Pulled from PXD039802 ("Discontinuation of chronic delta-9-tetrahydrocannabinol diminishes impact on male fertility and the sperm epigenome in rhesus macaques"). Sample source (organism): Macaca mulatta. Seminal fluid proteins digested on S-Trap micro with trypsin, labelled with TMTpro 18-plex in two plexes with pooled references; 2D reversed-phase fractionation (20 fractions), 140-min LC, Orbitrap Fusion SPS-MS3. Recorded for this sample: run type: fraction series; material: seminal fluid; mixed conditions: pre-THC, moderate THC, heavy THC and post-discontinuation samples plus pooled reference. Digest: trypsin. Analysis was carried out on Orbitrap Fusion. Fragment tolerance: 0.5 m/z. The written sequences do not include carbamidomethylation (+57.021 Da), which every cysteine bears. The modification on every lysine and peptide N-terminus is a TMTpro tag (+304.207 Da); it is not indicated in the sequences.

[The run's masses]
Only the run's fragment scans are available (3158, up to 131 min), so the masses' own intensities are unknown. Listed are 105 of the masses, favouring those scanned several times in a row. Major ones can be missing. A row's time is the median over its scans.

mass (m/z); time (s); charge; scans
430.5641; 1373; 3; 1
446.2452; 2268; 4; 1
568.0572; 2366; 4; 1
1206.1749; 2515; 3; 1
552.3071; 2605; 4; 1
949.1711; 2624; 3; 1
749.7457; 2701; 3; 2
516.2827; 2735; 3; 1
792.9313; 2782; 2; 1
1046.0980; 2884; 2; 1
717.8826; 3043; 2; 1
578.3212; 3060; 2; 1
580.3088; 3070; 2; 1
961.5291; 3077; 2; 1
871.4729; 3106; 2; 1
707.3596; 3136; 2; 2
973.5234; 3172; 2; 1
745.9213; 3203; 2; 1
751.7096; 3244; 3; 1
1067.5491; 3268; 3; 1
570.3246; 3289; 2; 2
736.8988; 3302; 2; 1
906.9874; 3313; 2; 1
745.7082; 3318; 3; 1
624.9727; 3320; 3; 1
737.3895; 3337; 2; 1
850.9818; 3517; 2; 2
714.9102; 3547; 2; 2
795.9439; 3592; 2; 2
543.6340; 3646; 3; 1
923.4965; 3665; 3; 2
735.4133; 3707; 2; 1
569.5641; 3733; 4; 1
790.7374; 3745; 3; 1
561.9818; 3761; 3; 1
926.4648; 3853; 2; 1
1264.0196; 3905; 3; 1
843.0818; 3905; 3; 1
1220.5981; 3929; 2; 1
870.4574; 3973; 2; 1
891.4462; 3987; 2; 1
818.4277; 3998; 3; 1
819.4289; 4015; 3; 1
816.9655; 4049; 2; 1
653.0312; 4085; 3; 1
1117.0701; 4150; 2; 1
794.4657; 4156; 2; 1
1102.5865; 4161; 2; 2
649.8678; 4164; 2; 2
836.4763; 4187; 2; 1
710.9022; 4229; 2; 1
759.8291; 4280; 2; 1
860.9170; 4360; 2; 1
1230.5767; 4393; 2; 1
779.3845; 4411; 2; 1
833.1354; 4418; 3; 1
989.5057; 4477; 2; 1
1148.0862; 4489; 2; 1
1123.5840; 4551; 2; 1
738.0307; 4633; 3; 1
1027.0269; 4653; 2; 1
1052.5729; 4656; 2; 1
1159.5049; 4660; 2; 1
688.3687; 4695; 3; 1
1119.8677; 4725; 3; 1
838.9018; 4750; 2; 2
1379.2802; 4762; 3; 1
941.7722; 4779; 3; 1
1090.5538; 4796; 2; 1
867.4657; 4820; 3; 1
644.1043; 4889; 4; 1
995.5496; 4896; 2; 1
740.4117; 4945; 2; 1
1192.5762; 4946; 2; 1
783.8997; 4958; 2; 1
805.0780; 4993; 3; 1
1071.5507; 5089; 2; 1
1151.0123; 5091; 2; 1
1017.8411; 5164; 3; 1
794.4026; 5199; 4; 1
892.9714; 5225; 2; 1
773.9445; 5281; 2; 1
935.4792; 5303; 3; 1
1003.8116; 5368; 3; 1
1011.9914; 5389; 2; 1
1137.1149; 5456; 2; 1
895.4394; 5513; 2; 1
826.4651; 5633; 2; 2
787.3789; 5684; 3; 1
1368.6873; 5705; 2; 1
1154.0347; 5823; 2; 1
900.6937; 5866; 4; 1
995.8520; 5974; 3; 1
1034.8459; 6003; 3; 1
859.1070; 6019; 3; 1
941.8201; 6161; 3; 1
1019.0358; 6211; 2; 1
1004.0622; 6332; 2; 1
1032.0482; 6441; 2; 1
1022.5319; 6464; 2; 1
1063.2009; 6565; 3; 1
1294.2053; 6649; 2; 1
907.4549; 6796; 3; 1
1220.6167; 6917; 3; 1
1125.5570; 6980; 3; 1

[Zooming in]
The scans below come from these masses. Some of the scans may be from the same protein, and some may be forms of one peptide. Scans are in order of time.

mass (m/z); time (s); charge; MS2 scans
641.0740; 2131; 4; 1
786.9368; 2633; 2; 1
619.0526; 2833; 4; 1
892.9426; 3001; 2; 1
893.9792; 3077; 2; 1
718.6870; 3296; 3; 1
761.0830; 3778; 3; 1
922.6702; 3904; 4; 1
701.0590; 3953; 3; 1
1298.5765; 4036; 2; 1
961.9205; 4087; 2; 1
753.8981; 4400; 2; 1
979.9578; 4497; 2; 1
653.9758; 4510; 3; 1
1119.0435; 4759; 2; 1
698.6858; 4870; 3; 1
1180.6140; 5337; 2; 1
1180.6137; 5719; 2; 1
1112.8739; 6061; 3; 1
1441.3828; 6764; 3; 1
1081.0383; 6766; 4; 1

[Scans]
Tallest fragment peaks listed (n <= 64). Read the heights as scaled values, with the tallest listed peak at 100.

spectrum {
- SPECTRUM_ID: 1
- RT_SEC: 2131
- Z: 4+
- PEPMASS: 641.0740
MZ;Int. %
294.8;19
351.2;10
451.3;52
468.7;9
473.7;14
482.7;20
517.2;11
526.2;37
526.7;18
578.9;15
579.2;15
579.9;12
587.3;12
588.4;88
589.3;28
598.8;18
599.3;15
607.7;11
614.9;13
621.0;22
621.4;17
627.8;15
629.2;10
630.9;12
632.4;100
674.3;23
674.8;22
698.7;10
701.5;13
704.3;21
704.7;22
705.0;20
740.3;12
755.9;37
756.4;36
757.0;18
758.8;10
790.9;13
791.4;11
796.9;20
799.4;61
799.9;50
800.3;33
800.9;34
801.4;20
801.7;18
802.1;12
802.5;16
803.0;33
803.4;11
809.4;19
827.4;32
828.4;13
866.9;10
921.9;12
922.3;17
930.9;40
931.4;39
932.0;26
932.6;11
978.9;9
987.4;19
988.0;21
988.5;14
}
Call: SSSSSSHSYSSQTNEIHK (very high, 99%)
From: Complement component C7 (C7, A0A1D5Q0A8)
Assigned peaks:
451.3: y1
526.2: b8++
588.4: y2
589.3: y2 13C
607.7: b9++
674.3: y9++
701.5: y3
740.3: b5
755.9: y10++
758.8: b12++
799.4: y11++
809.4: b13++ or b6-H2O
827.4: b6
828.4: b6 13C
930.9: b15++
987.4: b16++

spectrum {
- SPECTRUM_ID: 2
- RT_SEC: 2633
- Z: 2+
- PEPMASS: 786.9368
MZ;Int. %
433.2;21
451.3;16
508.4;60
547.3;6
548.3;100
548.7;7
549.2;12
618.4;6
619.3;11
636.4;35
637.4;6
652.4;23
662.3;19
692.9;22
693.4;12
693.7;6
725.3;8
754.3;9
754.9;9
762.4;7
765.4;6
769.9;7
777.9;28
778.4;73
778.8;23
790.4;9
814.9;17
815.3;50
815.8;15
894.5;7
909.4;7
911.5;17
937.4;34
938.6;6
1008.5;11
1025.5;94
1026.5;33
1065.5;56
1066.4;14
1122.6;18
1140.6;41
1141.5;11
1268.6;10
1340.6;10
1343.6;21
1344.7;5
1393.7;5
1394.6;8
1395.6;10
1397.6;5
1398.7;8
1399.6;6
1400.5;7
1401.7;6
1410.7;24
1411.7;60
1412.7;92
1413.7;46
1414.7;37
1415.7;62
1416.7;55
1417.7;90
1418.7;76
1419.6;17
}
Call: QDNQFQGK (very high, 99%)
From: Lipocalin 2 (LCN2, H9H4D4)
Assigned peaks:
433.2: b1
451.3: y1
508.4: y2
548.3: b2
618.4: y3-H2O
619.3: y3-NH3
636.4: y3
637.4: y3 13C
662.3: b3
762.4: a4
765.4: y4-H2O
778.4: precursor-H2O++
790.4: b4
894.5: y5-NH3
909.4: a5
911.5: y5
937.4: b5
938.6: b5 13C
1008.5: y6-NH3
1025.5: y6
1026.5: y6 13C
1065.5: b6
1066.4: b6 13C
1122.6: b7
1140.6: y7
1141.5: y7 13C

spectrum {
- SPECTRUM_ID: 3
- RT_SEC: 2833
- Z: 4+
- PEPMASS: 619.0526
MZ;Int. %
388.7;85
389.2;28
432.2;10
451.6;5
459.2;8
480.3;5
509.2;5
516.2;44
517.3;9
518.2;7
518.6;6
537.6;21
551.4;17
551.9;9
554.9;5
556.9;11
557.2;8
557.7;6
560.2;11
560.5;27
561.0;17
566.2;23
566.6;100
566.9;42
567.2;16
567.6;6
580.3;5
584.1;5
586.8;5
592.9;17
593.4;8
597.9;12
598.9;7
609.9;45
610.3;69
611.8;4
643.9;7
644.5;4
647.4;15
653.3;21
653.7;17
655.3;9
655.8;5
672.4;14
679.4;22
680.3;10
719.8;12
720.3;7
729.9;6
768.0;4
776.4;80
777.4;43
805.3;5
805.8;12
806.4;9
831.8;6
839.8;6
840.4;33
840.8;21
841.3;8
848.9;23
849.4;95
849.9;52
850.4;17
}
Call: HHITAICGDEN(+0.98)GSPYGGNLR (high, 95%)
From: Angiogenin (ANG, Q8WN63)
Assigned peaks:
459.2: y4
516.2: y5
517.3: y5 13C
566.9: b13+++
597.9: b8++
655.3: b9++
679.4: y6
680.3: y6 13C
719.8: b10++
776.4: y7
805.8: b12++ or y15++
849.4: b13++

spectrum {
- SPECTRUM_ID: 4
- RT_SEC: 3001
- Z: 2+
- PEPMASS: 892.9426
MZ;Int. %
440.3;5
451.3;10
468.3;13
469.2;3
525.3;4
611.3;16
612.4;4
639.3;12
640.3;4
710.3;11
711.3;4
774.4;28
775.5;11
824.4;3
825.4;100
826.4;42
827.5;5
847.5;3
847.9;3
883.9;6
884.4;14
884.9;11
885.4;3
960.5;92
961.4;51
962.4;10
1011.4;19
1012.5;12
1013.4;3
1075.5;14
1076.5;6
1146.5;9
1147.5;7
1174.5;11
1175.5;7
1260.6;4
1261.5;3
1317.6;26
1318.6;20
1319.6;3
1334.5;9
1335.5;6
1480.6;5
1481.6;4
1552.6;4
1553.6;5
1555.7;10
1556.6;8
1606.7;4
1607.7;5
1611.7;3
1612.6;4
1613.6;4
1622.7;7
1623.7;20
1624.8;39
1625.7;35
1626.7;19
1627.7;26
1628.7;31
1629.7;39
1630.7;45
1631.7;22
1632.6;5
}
Call: YGNADGEYCK (very high, 99%)
From: 72 kDa type IV collagenase (MMP2, H9Z1R6)
Assigned peaks:
440.3: a1
451.3: y1
468.3: b1
469.2: b1 13C
525.3: b2
611.3: y2 or a3
639.3: b3
640.3: b3 13C
710.3: b4
711.3: b4 13C
774.4: y3
775.5: y3 13C
825.4: b5
826.4: b5 13C
883.9: precursor-H2O++
884.9: precursor-NH3++
960.5: y5
961.4: y5 13C
1011.4: b7
1012.5: b7 13C
1075.5: y6
1076.5: y6 13C
1146.5: y7
1147.5: y7 13C
1174.5: b8
1175.5: b8 13C
1260.6: y8
1261.5: y8 13C
1317.6: y9
1318.6: y9 13C
1334.5: b9
1335.5: b9 13C

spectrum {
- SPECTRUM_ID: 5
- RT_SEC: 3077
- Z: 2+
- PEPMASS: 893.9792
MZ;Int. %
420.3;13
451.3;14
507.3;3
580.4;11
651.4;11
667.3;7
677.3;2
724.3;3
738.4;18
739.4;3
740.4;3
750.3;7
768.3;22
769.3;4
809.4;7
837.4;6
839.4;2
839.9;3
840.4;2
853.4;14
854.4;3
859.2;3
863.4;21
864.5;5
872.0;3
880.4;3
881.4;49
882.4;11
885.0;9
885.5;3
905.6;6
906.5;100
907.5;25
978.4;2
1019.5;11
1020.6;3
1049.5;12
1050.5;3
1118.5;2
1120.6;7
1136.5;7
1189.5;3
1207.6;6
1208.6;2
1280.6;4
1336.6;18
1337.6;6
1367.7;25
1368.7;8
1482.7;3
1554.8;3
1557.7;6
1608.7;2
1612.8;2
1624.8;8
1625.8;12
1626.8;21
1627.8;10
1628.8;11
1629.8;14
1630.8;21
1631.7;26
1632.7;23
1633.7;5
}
Call: DSCTLPASAEK (very high, 99%)
From: Complement component C7 (C7, A0A1D5Q0A8)
Assigned peaks:
420.3: b1
451.3: y1
507.3: b2
580.4: y2
651.4: y3
667.3: b3
738.4: y4
739.4: y4 13C
740.4: a4
750.3: b4-H2O
768.3: b4
769.3: b4 13C
809.4: y5
853.4: a5
863.4: b5-H2O
864.5: b5-H2O 13C
881.4: b5
882.4: b5 13C
885.0: precursor-H2O++
906.5: y6
907.5: y6 13C
978.4: b6
1019.5: y7
1020.6: y7 13C
1049.5: b7
1050.5: b7 13C
1118.5: b8-H2O
1120.6: y8
1136.5: b8
1189.5: b9-H2O
1207.6: b9
1208.6: b9 13C
1280.6: y9
1336.6: b10
1337.6: b10 13C
1367.7: y10
1368.7: y10 13C

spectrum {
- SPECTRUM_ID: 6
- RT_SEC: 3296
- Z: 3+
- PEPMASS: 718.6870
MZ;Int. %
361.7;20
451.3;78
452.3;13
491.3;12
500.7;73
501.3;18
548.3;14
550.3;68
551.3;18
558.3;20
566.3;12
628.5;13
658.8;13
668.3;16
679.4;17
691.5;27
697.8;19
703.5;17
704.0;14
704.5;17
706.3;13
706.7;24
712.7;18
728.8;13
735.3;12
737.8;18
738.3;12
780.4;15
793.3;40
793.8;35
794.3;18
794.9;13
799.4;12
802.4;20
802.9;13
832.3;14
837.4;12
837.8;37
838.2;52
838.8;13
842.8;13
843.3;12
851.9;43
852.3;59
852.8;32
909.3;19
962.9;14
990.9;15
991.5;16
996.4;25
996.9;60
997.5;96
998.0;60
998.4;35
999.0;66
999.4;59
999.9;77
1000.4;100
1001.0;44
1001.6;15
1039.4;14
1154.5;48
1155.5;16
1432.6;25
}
Call: WCGTTEDYDRDK (very high, 99%)
From: 72 kDa type IV collagenase (MMP2, H9Z1R6)
Assigned peaks:
451.3: y1
452.3: y1 13C
491.3: b1
500.7: y5++
548.3: y2-H2O
558.3: y6++
566.3: y2
704.5: y3-H2O
712.7: precursor-H2O+++
832.3: y11++
837.4: y4
843.3: b11-H2O++
852.3: b11++
1000.4: y5
1039.4: b6
1154.5: b7
1155.5: b7 13C
1432.6: b9

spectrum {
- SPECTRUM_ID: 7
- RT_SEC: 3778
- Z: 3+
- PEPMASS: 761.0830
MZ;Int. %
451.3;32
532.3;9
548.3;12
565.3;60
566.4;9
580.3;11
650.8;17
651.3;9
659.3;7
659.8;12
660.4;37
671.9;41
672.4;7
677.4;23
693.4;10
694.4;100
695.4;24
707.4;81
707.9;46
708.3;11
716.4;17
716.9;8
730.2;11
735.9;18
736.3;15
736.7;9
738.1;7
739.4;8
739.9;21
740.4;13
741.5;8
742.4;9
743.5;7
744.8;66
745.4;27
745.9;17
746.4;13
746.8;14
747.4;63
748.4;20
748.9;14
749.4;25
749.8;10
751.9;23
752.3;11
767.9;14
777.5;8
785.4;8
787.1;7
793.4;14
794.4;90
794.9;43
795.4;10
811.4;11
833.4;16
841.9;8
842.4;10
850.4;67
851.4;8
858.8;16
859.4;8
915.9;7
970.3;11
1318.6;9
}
Call: QVQSPPM(+15.99)ETLGVENK (very high, 99%)
From: ADAM metallopeptidase domain 7 (ADAM7, A0A5K1VF20)
Assigned peaks:
451.3: y1
532.3: b2
548.3: y2-NH3
565.3: y2
566.4: y2 13C
650.8: b9-H2O++
659.8: b9++
660.4: b3
677.4: y3-NH3
694.4: y3
695.4: y3 13C
707.4: b10-H2O++
716.4: b10++
735.9: b11-H2O++
744.8: b11++
747.4: b4
748.4: b4 13C
767.9: y11++
785.4: b12-H2O++
793.4: y4
794.4: b12++
811.4: y12++
833.4: y5-NH3
850.4: y5
851.4: y5 13C
858.8: b13++
1318.6: b9

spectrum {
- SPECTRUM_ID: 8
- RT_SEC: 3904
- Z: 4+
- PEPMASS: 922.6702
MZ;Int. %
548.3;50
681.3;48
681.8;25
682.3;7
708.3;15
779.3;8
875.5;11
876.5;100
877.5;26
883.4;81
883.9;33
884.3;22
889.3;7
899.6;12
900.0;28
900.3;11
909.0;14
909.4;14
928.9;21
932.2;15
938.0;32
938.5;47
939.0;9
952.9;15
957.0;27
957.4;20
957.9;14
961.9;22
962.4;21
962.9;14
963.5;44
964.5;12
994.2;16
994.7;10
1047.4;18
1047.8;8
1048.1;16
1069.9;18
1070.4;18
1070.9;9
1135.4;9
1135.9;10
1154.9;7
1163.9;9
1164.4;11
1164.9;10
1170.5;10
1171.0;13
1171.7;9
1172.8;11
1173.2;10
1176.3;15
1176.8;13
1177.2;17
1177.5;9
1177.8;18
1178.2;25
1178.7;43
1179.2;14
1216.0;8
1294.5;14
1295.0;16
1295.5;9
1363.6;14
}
Call: AGSICRPAEDECDFPEMCTGHSPACPK (high, 90%)
From: ADAM metallopeptidase domain 7 (ADAM7, A0A5K1VF20)
Assigned peaks:
548.3: y2
681.3: b10++
708.3: y3
779.3: y4
876.5: y5
877.5: y5 13C
883.4: b13++
938.5: b22+++
957.0: b14++
961.9: y14++
963.5: y6
964.5: y6 13C
1069.9: b16++
1135.4: b17++
1154.9: y17-H2O++
1163.9: y17++
1294.5: b20++

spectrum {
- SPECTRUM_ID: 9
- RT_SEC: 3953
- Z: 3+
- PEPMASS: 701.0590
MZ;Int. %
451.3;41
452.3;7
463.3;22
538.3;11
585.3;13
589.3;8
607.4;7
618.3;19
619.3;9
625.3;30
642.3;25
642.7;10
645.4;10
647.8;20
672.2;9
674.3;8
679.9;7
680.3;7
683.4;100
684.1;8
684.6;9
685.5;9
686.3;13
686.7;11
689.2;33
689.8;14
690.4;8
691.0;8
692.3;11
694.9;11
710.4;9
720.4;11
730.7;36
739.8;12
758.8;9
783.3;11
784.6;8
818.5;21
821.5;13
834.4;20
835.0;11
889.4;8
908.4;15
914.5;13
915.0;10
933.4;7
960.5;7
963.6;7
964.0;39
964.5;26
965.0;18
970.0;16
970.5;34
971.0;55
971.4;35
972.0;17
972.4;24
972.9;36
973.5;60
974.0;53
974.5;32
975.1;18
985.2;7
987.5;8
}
Call: EALAEAASESPRPTLVR (very high, 99%)
From: Na(+)/H(+) exchange regulatory cofactor NHE-RF1 (NHERF1, F6TPX1)
Assigned peaks:
463.3: y8++
585.3: y5
618.3: b3
619.3: b3 13C
642.3: y12++
689.2: b4
758.8: b12++
818.5: b5
834.4: y16++
889.4: b6
914.5: b15++
960.5: b7
964.0: b16++

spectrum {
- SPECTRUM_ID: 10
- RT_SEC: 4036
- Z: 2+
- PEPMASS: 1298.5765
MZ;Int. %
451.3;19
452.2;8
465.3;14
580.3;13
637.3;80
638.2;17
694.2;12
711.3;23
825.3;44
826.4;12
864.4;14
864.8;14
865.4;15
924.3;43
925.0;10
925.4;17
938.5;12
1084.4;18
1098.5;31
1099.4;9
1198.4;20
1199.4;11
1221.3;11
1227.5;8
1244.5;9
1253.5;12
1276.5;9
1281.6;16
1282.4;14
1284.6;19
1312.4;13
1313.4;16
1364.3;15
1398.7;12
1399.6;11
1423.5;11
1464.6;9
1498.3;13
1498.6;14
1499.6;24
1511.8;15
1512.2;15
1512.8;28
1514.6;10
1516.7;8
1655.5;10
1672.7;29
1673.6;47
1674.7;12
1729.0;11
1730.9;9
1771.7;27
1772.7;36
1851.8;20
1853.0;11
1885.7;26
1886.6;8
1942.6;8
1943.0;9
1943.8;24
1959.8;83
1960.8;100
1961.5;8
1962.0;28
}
Call: CGDGMVCNNGECLNMEK (very high, 99%)
From: ADAM metallopeptidase domain 7 (ADAM7, A0A5K1VF20)
Assigned peaks:
451.3: y1
465.3: b1
580.3: y2
637.3: b3
638.2: b3 13C
694.2: b4
711.3: y3
825.3: b5 or y4
924.3: b6
938.5: y5
1084.4: b7
1098.5: y6
1099.4: y6 13C
1198.4: b8
1199.4: b8 13C
1227.5: y7
1284.6: y8
1312.4: b9
1398.7: y9
1399.6: y9 13C
1498.6: b11
1512.8: y10
1672.7: y11
1771.7: b13 or y12
1885.7: b14
1886.6: b14 13C
1959.8: y14
1960.8: y14 13C

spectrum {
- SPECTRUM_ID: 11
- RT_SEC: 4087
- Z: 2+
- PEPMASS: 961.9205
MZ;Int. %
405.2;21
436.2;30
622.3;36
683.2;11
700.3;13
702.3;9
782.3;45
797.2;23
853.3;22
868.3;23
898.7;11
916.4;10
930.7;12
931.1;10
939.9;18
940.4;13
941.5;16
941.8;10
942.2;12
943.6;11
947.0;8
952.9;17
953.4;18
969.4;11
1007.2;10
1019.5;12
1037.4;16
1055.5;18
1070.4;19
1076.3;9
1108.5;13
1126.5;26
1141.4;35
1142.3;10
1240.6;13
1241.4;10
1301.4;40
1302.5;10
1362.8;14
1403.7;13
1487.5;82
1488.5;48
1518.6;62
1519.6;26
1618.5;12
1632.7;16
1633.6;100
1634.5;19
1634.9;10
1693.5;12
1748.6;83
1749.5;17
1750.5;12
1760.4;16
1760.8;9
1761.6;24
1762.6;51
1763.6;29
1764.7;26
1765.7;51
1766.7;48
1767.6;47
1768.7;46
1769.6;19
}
Call: MWCATTANYDDDR (very high, 99%)
From: 72 kDa type IV collagenase (MMP2, H9Z1R6)
Assigned peaks:
405.2: y3
436.2: b1
622.3: b2
683.2: y5
782.3: b3
797.2: y6
853.3: b4
868.3: y7
952.9: precursor-H2O++
969.4: y8
1037.4: b6-H2O
1055.5: b6
1070.4: y9
1108.5: b7-H2O
1126.5: b7
1141.4: y10
1142.3: y10 13C
1240.6: b8
1241.4: b8 13C
1301.4: y11
1302.5: y11 13C
1403.7: b9
1487.5: y12
1488.5: y12 13C
1518.6: b10
1519.6: b10 13C
1633.6: b11
1634.5: b11 13C
1748.6: b12
1749.5: b12 13C

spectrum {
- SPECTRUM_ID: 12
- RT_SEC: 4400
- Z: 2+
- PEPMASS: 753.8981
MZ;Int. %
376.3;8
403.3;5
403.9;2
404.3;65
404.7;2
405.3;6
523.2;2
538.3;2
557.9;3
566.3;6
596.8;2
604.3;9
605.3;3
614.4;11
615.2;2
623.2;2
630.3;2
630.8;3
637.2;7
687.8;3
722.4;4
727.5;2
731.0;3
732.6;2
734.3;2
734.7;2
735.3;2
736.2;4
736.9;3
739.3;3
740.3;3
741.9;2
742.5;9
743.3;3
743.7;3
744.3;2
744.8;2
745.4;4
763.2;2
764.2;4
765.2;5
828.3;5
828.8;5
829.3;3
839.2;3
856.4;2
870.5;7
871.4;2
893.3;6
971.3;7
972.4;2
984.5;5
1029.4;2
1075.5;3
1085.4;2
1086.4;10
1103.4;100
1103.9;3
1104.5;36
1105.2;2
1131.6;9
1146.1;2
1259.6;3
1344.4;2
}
Call: VPLQQNFQDN (very high, 99%)
From: Lipocalin 2 (LCN2, H9H4D4)
Assigned peaks:
404.3: b1
523.2: y4
614.4: b3
637.2: y5
742.5: b4
765.2: y6
870.5: b5
871.4: b5 13C
893.3: y7
984.5: b6
1085.4: y9-H2O
1086.4: y9-NH3
1103.4: y9
1131.6: b7
1259.6: b8

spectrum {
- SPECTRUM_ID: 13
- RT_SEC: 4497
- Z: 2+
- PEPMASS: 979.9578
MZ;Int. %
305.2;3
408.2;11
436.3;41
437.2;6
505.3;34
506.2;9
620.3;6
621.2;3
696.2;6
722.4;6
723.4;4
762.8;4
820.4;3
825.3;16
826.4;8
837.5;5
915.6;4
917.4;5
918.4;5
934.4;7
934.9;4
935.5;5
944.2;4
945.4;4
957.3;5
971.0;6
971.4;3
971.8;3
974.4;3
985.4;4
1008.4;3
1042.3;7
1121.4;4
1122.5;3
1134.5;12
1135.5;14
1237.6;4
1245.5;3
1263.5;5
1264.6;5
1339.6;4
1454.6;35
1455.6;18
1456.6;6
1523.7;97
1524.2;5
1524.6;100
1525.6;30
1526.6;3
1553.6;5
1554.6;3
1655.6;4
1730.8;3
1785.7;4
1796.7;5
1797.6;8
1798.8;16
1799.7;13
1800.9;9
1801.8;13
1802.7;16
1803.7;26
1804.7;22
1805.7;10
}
Call: MPYECGPSLDVCAR (very high, 99%)
From: Complement component C7 (C7, A0A1D5Q0A8)
Assigned peaks:
408.2: a1
436.3: b1
437.2: b1 13C
505.3: y4 or a2
620.3: y5
696.2: b3
820.4: y7
825.3: b4
826.4: b4 13C
917.4: y8
971.0: precursor-H2O++
974.4: y9
985.4: b5
1042.3: b6
1121.4: b7-H2O
1134.5: y10
1245.5: y11-H2O
1263.5: y11
1339.6: b9
1454.6: b10
1455.6: b10 13C
1523.7: y13
1553.6: b11
1554.6: b11 13C

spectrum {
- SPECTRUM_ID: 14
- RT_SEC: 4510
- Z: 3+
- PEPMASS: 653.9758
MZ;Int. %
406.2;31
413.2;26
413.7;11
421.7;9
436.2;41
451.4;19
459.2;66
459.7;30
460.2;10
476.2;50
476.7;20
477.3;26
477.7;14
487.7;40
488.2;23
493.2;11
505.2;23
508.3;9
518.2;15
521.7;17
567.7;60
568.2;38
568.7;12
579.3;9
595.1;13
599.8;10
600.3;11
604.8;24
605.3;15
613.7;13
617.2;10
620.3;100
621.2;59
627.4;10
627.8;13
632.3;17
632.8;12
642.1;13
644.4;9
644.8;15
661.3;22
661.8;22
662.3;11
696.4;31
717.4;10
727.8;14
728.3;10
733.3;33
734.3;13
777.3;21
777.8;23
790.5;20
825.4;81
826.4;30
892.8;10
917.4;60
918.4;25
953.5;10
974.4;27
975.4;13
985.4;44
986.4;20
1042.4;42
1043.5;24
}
Call: MPYECGPSLDVCAR with an M+1 precursor (very high, 99%)
From: Complement component C7 (C7, A0A1D5Q0A8)
Assigned peaks:
406.2: y3
436.2: b1
459.2: y8++
487.7: y9++
505.2: y4
567.7: y10++
613.7: b8++
620.3: y5
632.3: y11++
696.4: b3
727.8: b10++
733.3: y6
734.3: y6 13C
777.3: b11++
825.4: b4
826.4: b4 13C
917.4: y8
918.4: y8 13C
974.4: y9
975.4: y9 13C
985.4: b5
986.4: b5 13C
1042.4: b6
1043.5: b6 13C

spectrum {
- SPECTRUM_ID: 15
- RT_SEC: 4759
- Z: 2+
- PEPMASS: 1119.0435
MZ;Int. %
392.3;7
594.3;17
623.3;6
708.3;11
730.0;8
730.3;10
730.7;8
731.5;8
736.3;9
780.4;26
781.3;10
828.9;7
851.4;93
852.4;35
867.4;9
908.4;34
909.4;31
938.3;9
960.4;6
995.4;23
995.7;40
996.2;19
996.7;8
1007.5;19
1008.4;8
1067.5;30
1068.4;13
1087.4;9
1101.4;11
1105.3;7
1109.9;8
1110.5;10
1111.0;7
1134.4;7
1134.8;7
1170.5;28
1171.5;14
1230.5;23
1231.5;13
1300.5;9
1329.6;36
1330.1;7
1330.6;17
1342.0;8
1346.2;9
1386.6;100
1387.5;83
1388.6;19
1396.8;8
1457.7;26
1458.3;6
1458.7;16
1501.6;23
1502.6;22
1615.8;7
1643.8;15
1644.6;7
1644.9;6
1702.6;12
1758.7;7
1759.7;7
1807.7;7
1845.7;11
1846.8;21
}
Call: SSGSIDSEYVQWYQQR (very high, 99%)
From: Anti-quaternary epitope monoclonal antibody light chain (F1D891)
Assigned peaks:
392.3: b1
594.3: y4
623.3: b4
708.3: a5
736.3: b5
780.4: y5
781.3: y5 13C
851.4: b6
852.4: b6 13C
908.4: y6
938.3: b7
1007.5: y7
1008.4: y7 13C
1067.5: b8
1068.4: b8 13C
1109.9: precursor-H2O++
1170.5: y8
1171.5: y8 13C
1230.5: b9
1231.5: b9 13C
1329.6: b10
1386.6: y10
1387.5: y10 13C
1457.7: b11
1501.6: y11
1502.6: y11 13C
1615.8: a12
1643.8: b12
1644.6: b12 13C
1758.7: y14
1759.7: y14 13C
1845.7: y15

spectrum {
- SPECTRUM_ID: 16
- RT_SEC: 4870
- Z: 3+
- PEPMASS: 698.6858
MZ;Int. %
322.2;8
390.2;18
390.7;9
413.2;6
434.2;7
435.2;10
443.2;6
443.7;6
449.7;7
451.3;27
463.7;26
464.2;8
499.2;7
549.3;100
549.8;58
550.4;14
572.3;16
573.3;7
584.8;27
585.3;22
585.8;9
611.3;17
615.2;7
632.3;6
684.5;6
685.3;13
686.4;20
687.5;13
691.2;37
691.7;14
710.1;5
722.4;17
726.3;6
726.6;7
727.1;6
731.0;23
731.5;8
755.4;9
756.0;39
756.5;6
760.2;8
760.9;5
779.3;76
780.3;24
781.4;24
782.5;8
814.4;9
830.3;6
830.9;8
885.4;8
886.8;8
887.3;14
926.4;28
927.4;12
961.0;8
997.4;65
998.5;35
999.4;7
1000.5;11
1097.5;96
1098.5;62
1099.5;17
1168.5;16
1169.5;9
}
Call: ECQGFAPDAELHIFR (very high, 99%)
From: Membrane-bound transcription factor site-1 protease (MBTPS1, G7NPE6)
Assigned peaks:
322.2: y2
390.2: y10+++ or b4++
434.2: b1
435.2: y3
443.2: y7++
463.7: b5++
549.3: y9++
572.3: y4
573.3: y4 13C
584.8: y10++
685.3: y5
722.4: b3
779.3: b4
780.3: b4 13C
814.4: y6
830.3: b12++
885.4: y7
887.3: b13++
926.4: b5
927.4: b5 13C
997.4: b6
998.5: b6 13C
1000.5: y8
1097.5: y9
1098.5: y9 13C
1168.5: y10
1169.5: y10 13C

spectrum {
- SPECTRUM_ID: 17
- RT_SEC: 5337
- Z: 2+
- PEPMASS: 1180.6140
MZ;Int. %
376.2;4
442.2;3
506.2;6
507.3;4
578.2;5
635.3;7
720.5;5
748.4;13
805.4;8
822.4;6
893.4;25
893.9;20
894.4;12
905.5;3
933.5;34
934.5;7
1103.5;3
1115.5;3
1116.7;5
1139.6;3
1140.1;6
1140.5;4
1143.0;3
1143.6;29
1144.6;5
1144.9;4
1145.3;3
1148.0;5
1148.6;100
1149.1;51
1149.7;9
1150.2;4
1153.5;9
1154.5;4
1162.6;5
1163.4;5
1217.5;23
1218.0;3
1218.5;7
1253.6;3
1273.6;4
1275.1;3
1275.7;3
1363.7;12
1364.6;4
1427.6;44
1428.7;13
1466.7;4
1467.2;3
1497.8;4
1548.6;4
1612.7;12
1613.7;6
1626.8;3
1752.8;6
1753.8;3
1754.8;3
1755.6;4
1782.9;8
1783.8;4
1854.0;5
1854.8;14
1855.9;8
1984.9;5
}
Call: AMAGLGQPLPQEELDAM(+15.99)IR (very high, 99%)
From: Calmodulin like 5 (CALML5, F7HMI0)
Assigned peaks:
376.2: b1
506.2: y4
507.3: b2
578.2: b3
635.3: b4
720.5: a5
748.4: b5
805.4: b6
905.5: a7
933.5: b7
934.5: b7 13C
1103.5: y9-NH3
1115.5: a9
1143.6: b9
1144.6: b9 13C
1217.5: y10
1427.6: y12
1428.7: y12 13C
1497.8: b12
1612.7: y14
1613.7: y14 13C
1626.8: b13
1782.9: y16
1783.8: y16 13C
1854.8: b15
1855.9: b15 13C
1984.9: y18

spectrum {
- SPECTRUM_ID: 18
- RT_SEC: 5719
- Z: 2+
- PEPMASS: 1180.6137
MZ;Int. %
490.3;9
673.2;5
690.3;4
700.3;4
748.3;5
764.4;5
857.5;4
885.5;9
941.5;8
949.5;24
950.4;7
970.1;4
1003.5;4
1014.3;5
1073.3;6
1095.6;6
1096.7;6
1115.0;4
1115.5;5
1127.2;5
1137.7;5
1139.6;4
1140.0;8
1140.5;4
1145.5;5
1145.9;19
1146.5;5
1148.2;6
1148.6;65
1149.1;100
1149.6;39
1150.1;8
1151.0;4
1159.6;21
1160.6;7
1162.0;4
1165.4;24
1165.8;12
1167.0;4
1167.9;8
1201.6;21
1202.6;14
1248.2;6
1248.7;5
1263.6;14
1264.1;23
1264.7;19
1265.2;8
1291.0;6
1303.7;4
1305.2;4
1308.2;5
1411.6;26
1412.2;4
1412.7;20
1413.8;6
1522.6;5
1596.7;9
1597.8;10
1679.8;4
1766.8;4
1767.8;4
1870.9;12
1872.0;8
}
Call: AM(+15.99)AGLGQPLPQEELDAMIR (low, 60%) or something unlisted (low, 40%)
From: Calmodulin like 5 (CALML5, F7HMI0), if the peptide is right
Assigned peaks:
490.3: y4
700.3: y6-H2O
764.4: b5
949.5: b7
950.4: b7 13C
1159.6: b9
1160.6: b9 13C
1201.6: y10
1202.6: y10 13C
1411.6: y12
1522.6: y13-NH3
1596.7: y14
1597.8: y14 13C
1766.8: y16
1767.8: y16 13C
1870.9: b15
1872.0: b15 13C

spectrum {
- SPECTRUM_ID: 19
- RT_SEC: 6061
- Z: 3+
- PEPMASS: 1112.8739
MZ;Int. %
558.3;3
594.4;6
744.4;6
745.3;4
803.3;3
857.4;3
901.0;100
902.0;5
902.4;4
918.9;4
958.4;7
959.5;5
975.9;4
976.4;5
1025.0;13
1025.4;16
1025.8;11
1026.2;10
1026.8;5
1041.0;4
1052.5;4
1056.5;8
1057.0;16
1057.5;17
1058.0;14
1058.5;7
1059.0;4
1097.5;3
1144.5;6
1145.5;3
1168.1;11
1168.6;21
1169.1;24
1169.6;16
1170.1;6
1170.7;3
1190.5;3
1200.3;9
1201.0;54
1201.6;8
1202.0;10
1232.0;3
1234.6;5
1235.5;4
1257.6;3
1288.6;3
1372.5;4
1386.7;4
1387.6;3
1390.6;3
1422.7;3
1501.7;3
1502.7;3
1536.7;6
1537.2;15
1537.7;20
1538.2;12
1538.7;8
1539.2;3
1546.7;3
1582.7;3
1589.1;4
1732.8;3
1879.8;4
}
Call: AFAPGTGVGGDSHFDDDELWTLGEGQVVR (high, 90%)
From: 72 kDa type IV collagenase (MMP2, H9Z1R6)
Assigned peaks:
558.3: y5
594.4: b3
744.4: y7
803.3: b14++
958.4: y9
959.5: y9 13C
975.9: b17++
1144.5: y10
1145.5: y10 13C
1234.6: b11
1235.5: b11 13C
1257.6: y11
1386.7: y12
1387.6: y12 13C
1501.7: y13
1502.7: y13 13C

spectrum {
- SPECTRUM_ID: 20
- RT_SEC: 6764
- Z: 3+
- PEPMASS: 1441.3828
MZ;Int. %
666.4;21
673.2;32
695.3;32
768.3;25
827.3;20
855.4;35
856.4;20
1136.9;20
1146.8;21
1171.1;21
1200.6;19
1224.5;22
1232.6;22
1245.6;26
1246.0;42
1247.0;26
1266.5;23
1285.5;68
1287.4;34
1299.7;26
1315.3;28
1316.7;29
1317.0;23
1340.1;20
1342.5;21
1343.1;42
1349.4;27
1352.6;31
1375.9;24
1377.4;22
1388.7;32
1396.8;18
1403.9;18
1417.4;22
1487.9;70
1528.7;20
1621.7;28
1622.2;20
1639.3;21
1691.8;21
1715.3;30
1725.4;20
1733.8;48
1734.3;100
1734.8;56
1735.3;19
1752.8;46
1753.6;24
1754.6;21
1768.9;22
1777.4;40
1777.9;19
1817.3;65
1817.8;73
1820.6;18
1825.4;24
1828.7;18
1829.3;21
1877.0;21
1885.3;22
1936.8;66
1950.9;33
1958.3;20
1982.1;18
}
Call: TFSQSPQGEEELDVEFLMEETSDRPENLITNK with an M+1 precursor (high, 85%) or something unlisted (very low, 15%)
From: Phospholipase A2 (PLA2G4D, A0A1D5R1B7)
Assigned peaks:
666.4: y3
768.3: b4
827.3: a5
855.4: b5
856.4: b5 13C
1171.1: y17++
1232.6: y8
1266.5: b9
1285.5: y19++
1343.1: y20++
1388.7: y9
1528.7: y23++
1621.7: y25++
1691.8: y12
1715.3: b27++
1733.8: y27++
1734.8: b13-H2O
1752.8: b13
1753.6: b13 13C
1777.4: y28++
1828.7: b29++
1885.3: y30++
1958.3: y31++

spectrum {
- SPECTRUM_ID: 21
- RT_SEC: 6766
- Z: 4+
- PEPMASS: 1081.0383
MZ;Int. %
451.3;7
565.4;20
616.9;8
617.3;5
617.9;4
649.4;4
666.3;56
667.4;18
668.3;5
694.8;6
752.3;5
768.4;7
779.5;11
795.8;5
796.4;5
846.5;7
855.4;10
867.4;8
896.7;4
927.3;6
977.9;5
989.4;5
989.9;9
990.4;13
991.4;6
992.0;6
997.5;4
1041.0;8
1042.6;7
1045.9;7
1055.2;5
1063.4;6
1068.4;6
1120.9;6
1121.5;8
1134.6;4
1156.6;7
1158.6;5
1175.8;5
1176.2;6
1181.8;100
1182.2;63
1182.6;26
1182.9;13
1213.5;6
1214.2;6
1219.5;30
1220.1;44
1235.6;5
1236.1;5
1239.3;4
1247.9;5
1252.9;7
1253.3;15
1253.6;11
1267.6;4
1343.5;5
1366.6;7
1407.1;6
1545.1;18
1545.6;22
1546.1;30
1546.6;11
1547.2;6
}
Call: TFSQSPQGEEELDVEFLMEETSDRPENLITNK (high, 90%)
From: Phospholipase A2 (PLA2G4D, A0A1D5R1B7)
Assigned peaks:
451.3: y1
565.4: y2
616.9: y8++
649.4: y3-NH3
666.3: y3
667.4: y3 13C
768.4: b4
779.5: y4
846.5: y12++
855.4: b5
1041.0: y15++
1121.5: b17++
1235.6: y18++
1545.6: b24++

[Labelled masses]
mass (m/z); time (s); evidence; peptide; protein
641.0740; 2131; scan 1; SSSSSSHSYSSQTNEIHK; Complement component C7 (A0A1D5Q0A8)
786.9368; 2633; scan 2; QDNQFQGK; LCN2
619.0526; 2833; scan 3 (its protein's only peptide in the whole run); HHITAICGDEN(+0.98)GSPYGGNLR; ANG (rests on one peptide)
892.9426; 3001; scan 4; YGNADGEYCK; MMP2
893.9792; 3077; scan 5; DSCTLPASAEK; Complement component C7 (A0A1D5Q0A8)
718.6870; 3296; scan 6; WCGTTEDYDRDK; MMP2
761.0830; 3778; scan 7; QVQSPPM(+15.99)ETLGVENK; ADAM7
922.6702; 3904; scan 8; AGSICRPAEDECDFPEMCTGHSPACPK; ADAM7
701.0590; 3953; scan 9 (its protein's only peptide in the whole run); EALAEAASESPRPTLVR; NHERF1 (rests on one peptide)
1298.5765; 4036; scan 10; CGDGMVCNNGECLNMEK; ADAM7
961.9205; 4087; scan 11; MWCATTANYDDDR; MMP2
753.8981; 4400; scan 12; VPLQQNFQDN; LCN2
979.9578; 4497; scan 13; MPYECGPSLDVCAR; Complement component C7 (A0A1D5Q0A8)
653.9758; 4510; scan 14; MPYECGPSLDVCAR with an M+1 precursor; Complement component C7 (A0A1D5Q0A8)
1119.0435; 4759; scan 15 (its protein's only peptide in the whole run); SSGSIDSEYVQWYQQR; Anti-quaternary epitope monoclonal antibody light chain (F1D891) (rests on one peptide)
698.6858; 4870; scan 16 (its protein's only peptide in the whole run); ECQGFAPDAELHIFR; MBTPS1 (rests on one peptide)
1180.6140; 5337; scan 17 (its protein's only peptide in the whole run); AMAGLGQPLPQEELDAM(+15.99)IR; CALML5 (rests on one peptide)
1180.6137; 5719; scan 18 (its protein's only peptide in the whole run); AM(+15.99)AGLGQPLPQEELDAMIR (uncertain); CALML5, if the peptide is right (rests on one peptide)
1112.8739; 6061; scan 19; AFAPGTGVGGDSHFDDDELWTLGEGQVVR; MMP2
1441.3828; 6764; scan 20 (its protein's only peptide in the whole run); TFSQSPQGEEELDVEFLMEETSDRPENLITNK with an M+1 precursor; PLA2G4D (rests on one peptide)
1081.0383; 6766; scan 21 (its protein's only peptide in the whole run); TFSQSPQGEEELDVEFLMEETSDRPENLITNK; PLA2G4D (rests on one peptide)

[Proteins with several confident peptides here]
- Scans 1, 5, 13 and 14: 3 peptides of Complement component C7 (C7, A0A1D5Q0A8). These scans cover residues 239-256, 729-742 and 773-783 of its 855 residues.
- Scans 2 and 12: 2 peptides of Lipocalin 2 (LCN2, H9H4D4). These scans cover residues 75-89 of its 237 residues.
- Scans 4, 6, 11 and 19: 4 peptides of 72 kDa type IV collagenase (MMP2, H9Z1R6). These scans cover residues 194-222, 225-234, 316-327 and 373-385 of its 660 residues.
- Scans 7, 8 and 10: 3 peptides of ADAM metallopeptidase domain 7 (ADAM7, A0A5K1VF20). These scans cover residues 456-482, 610-626 and 700-714 of its 776 residues.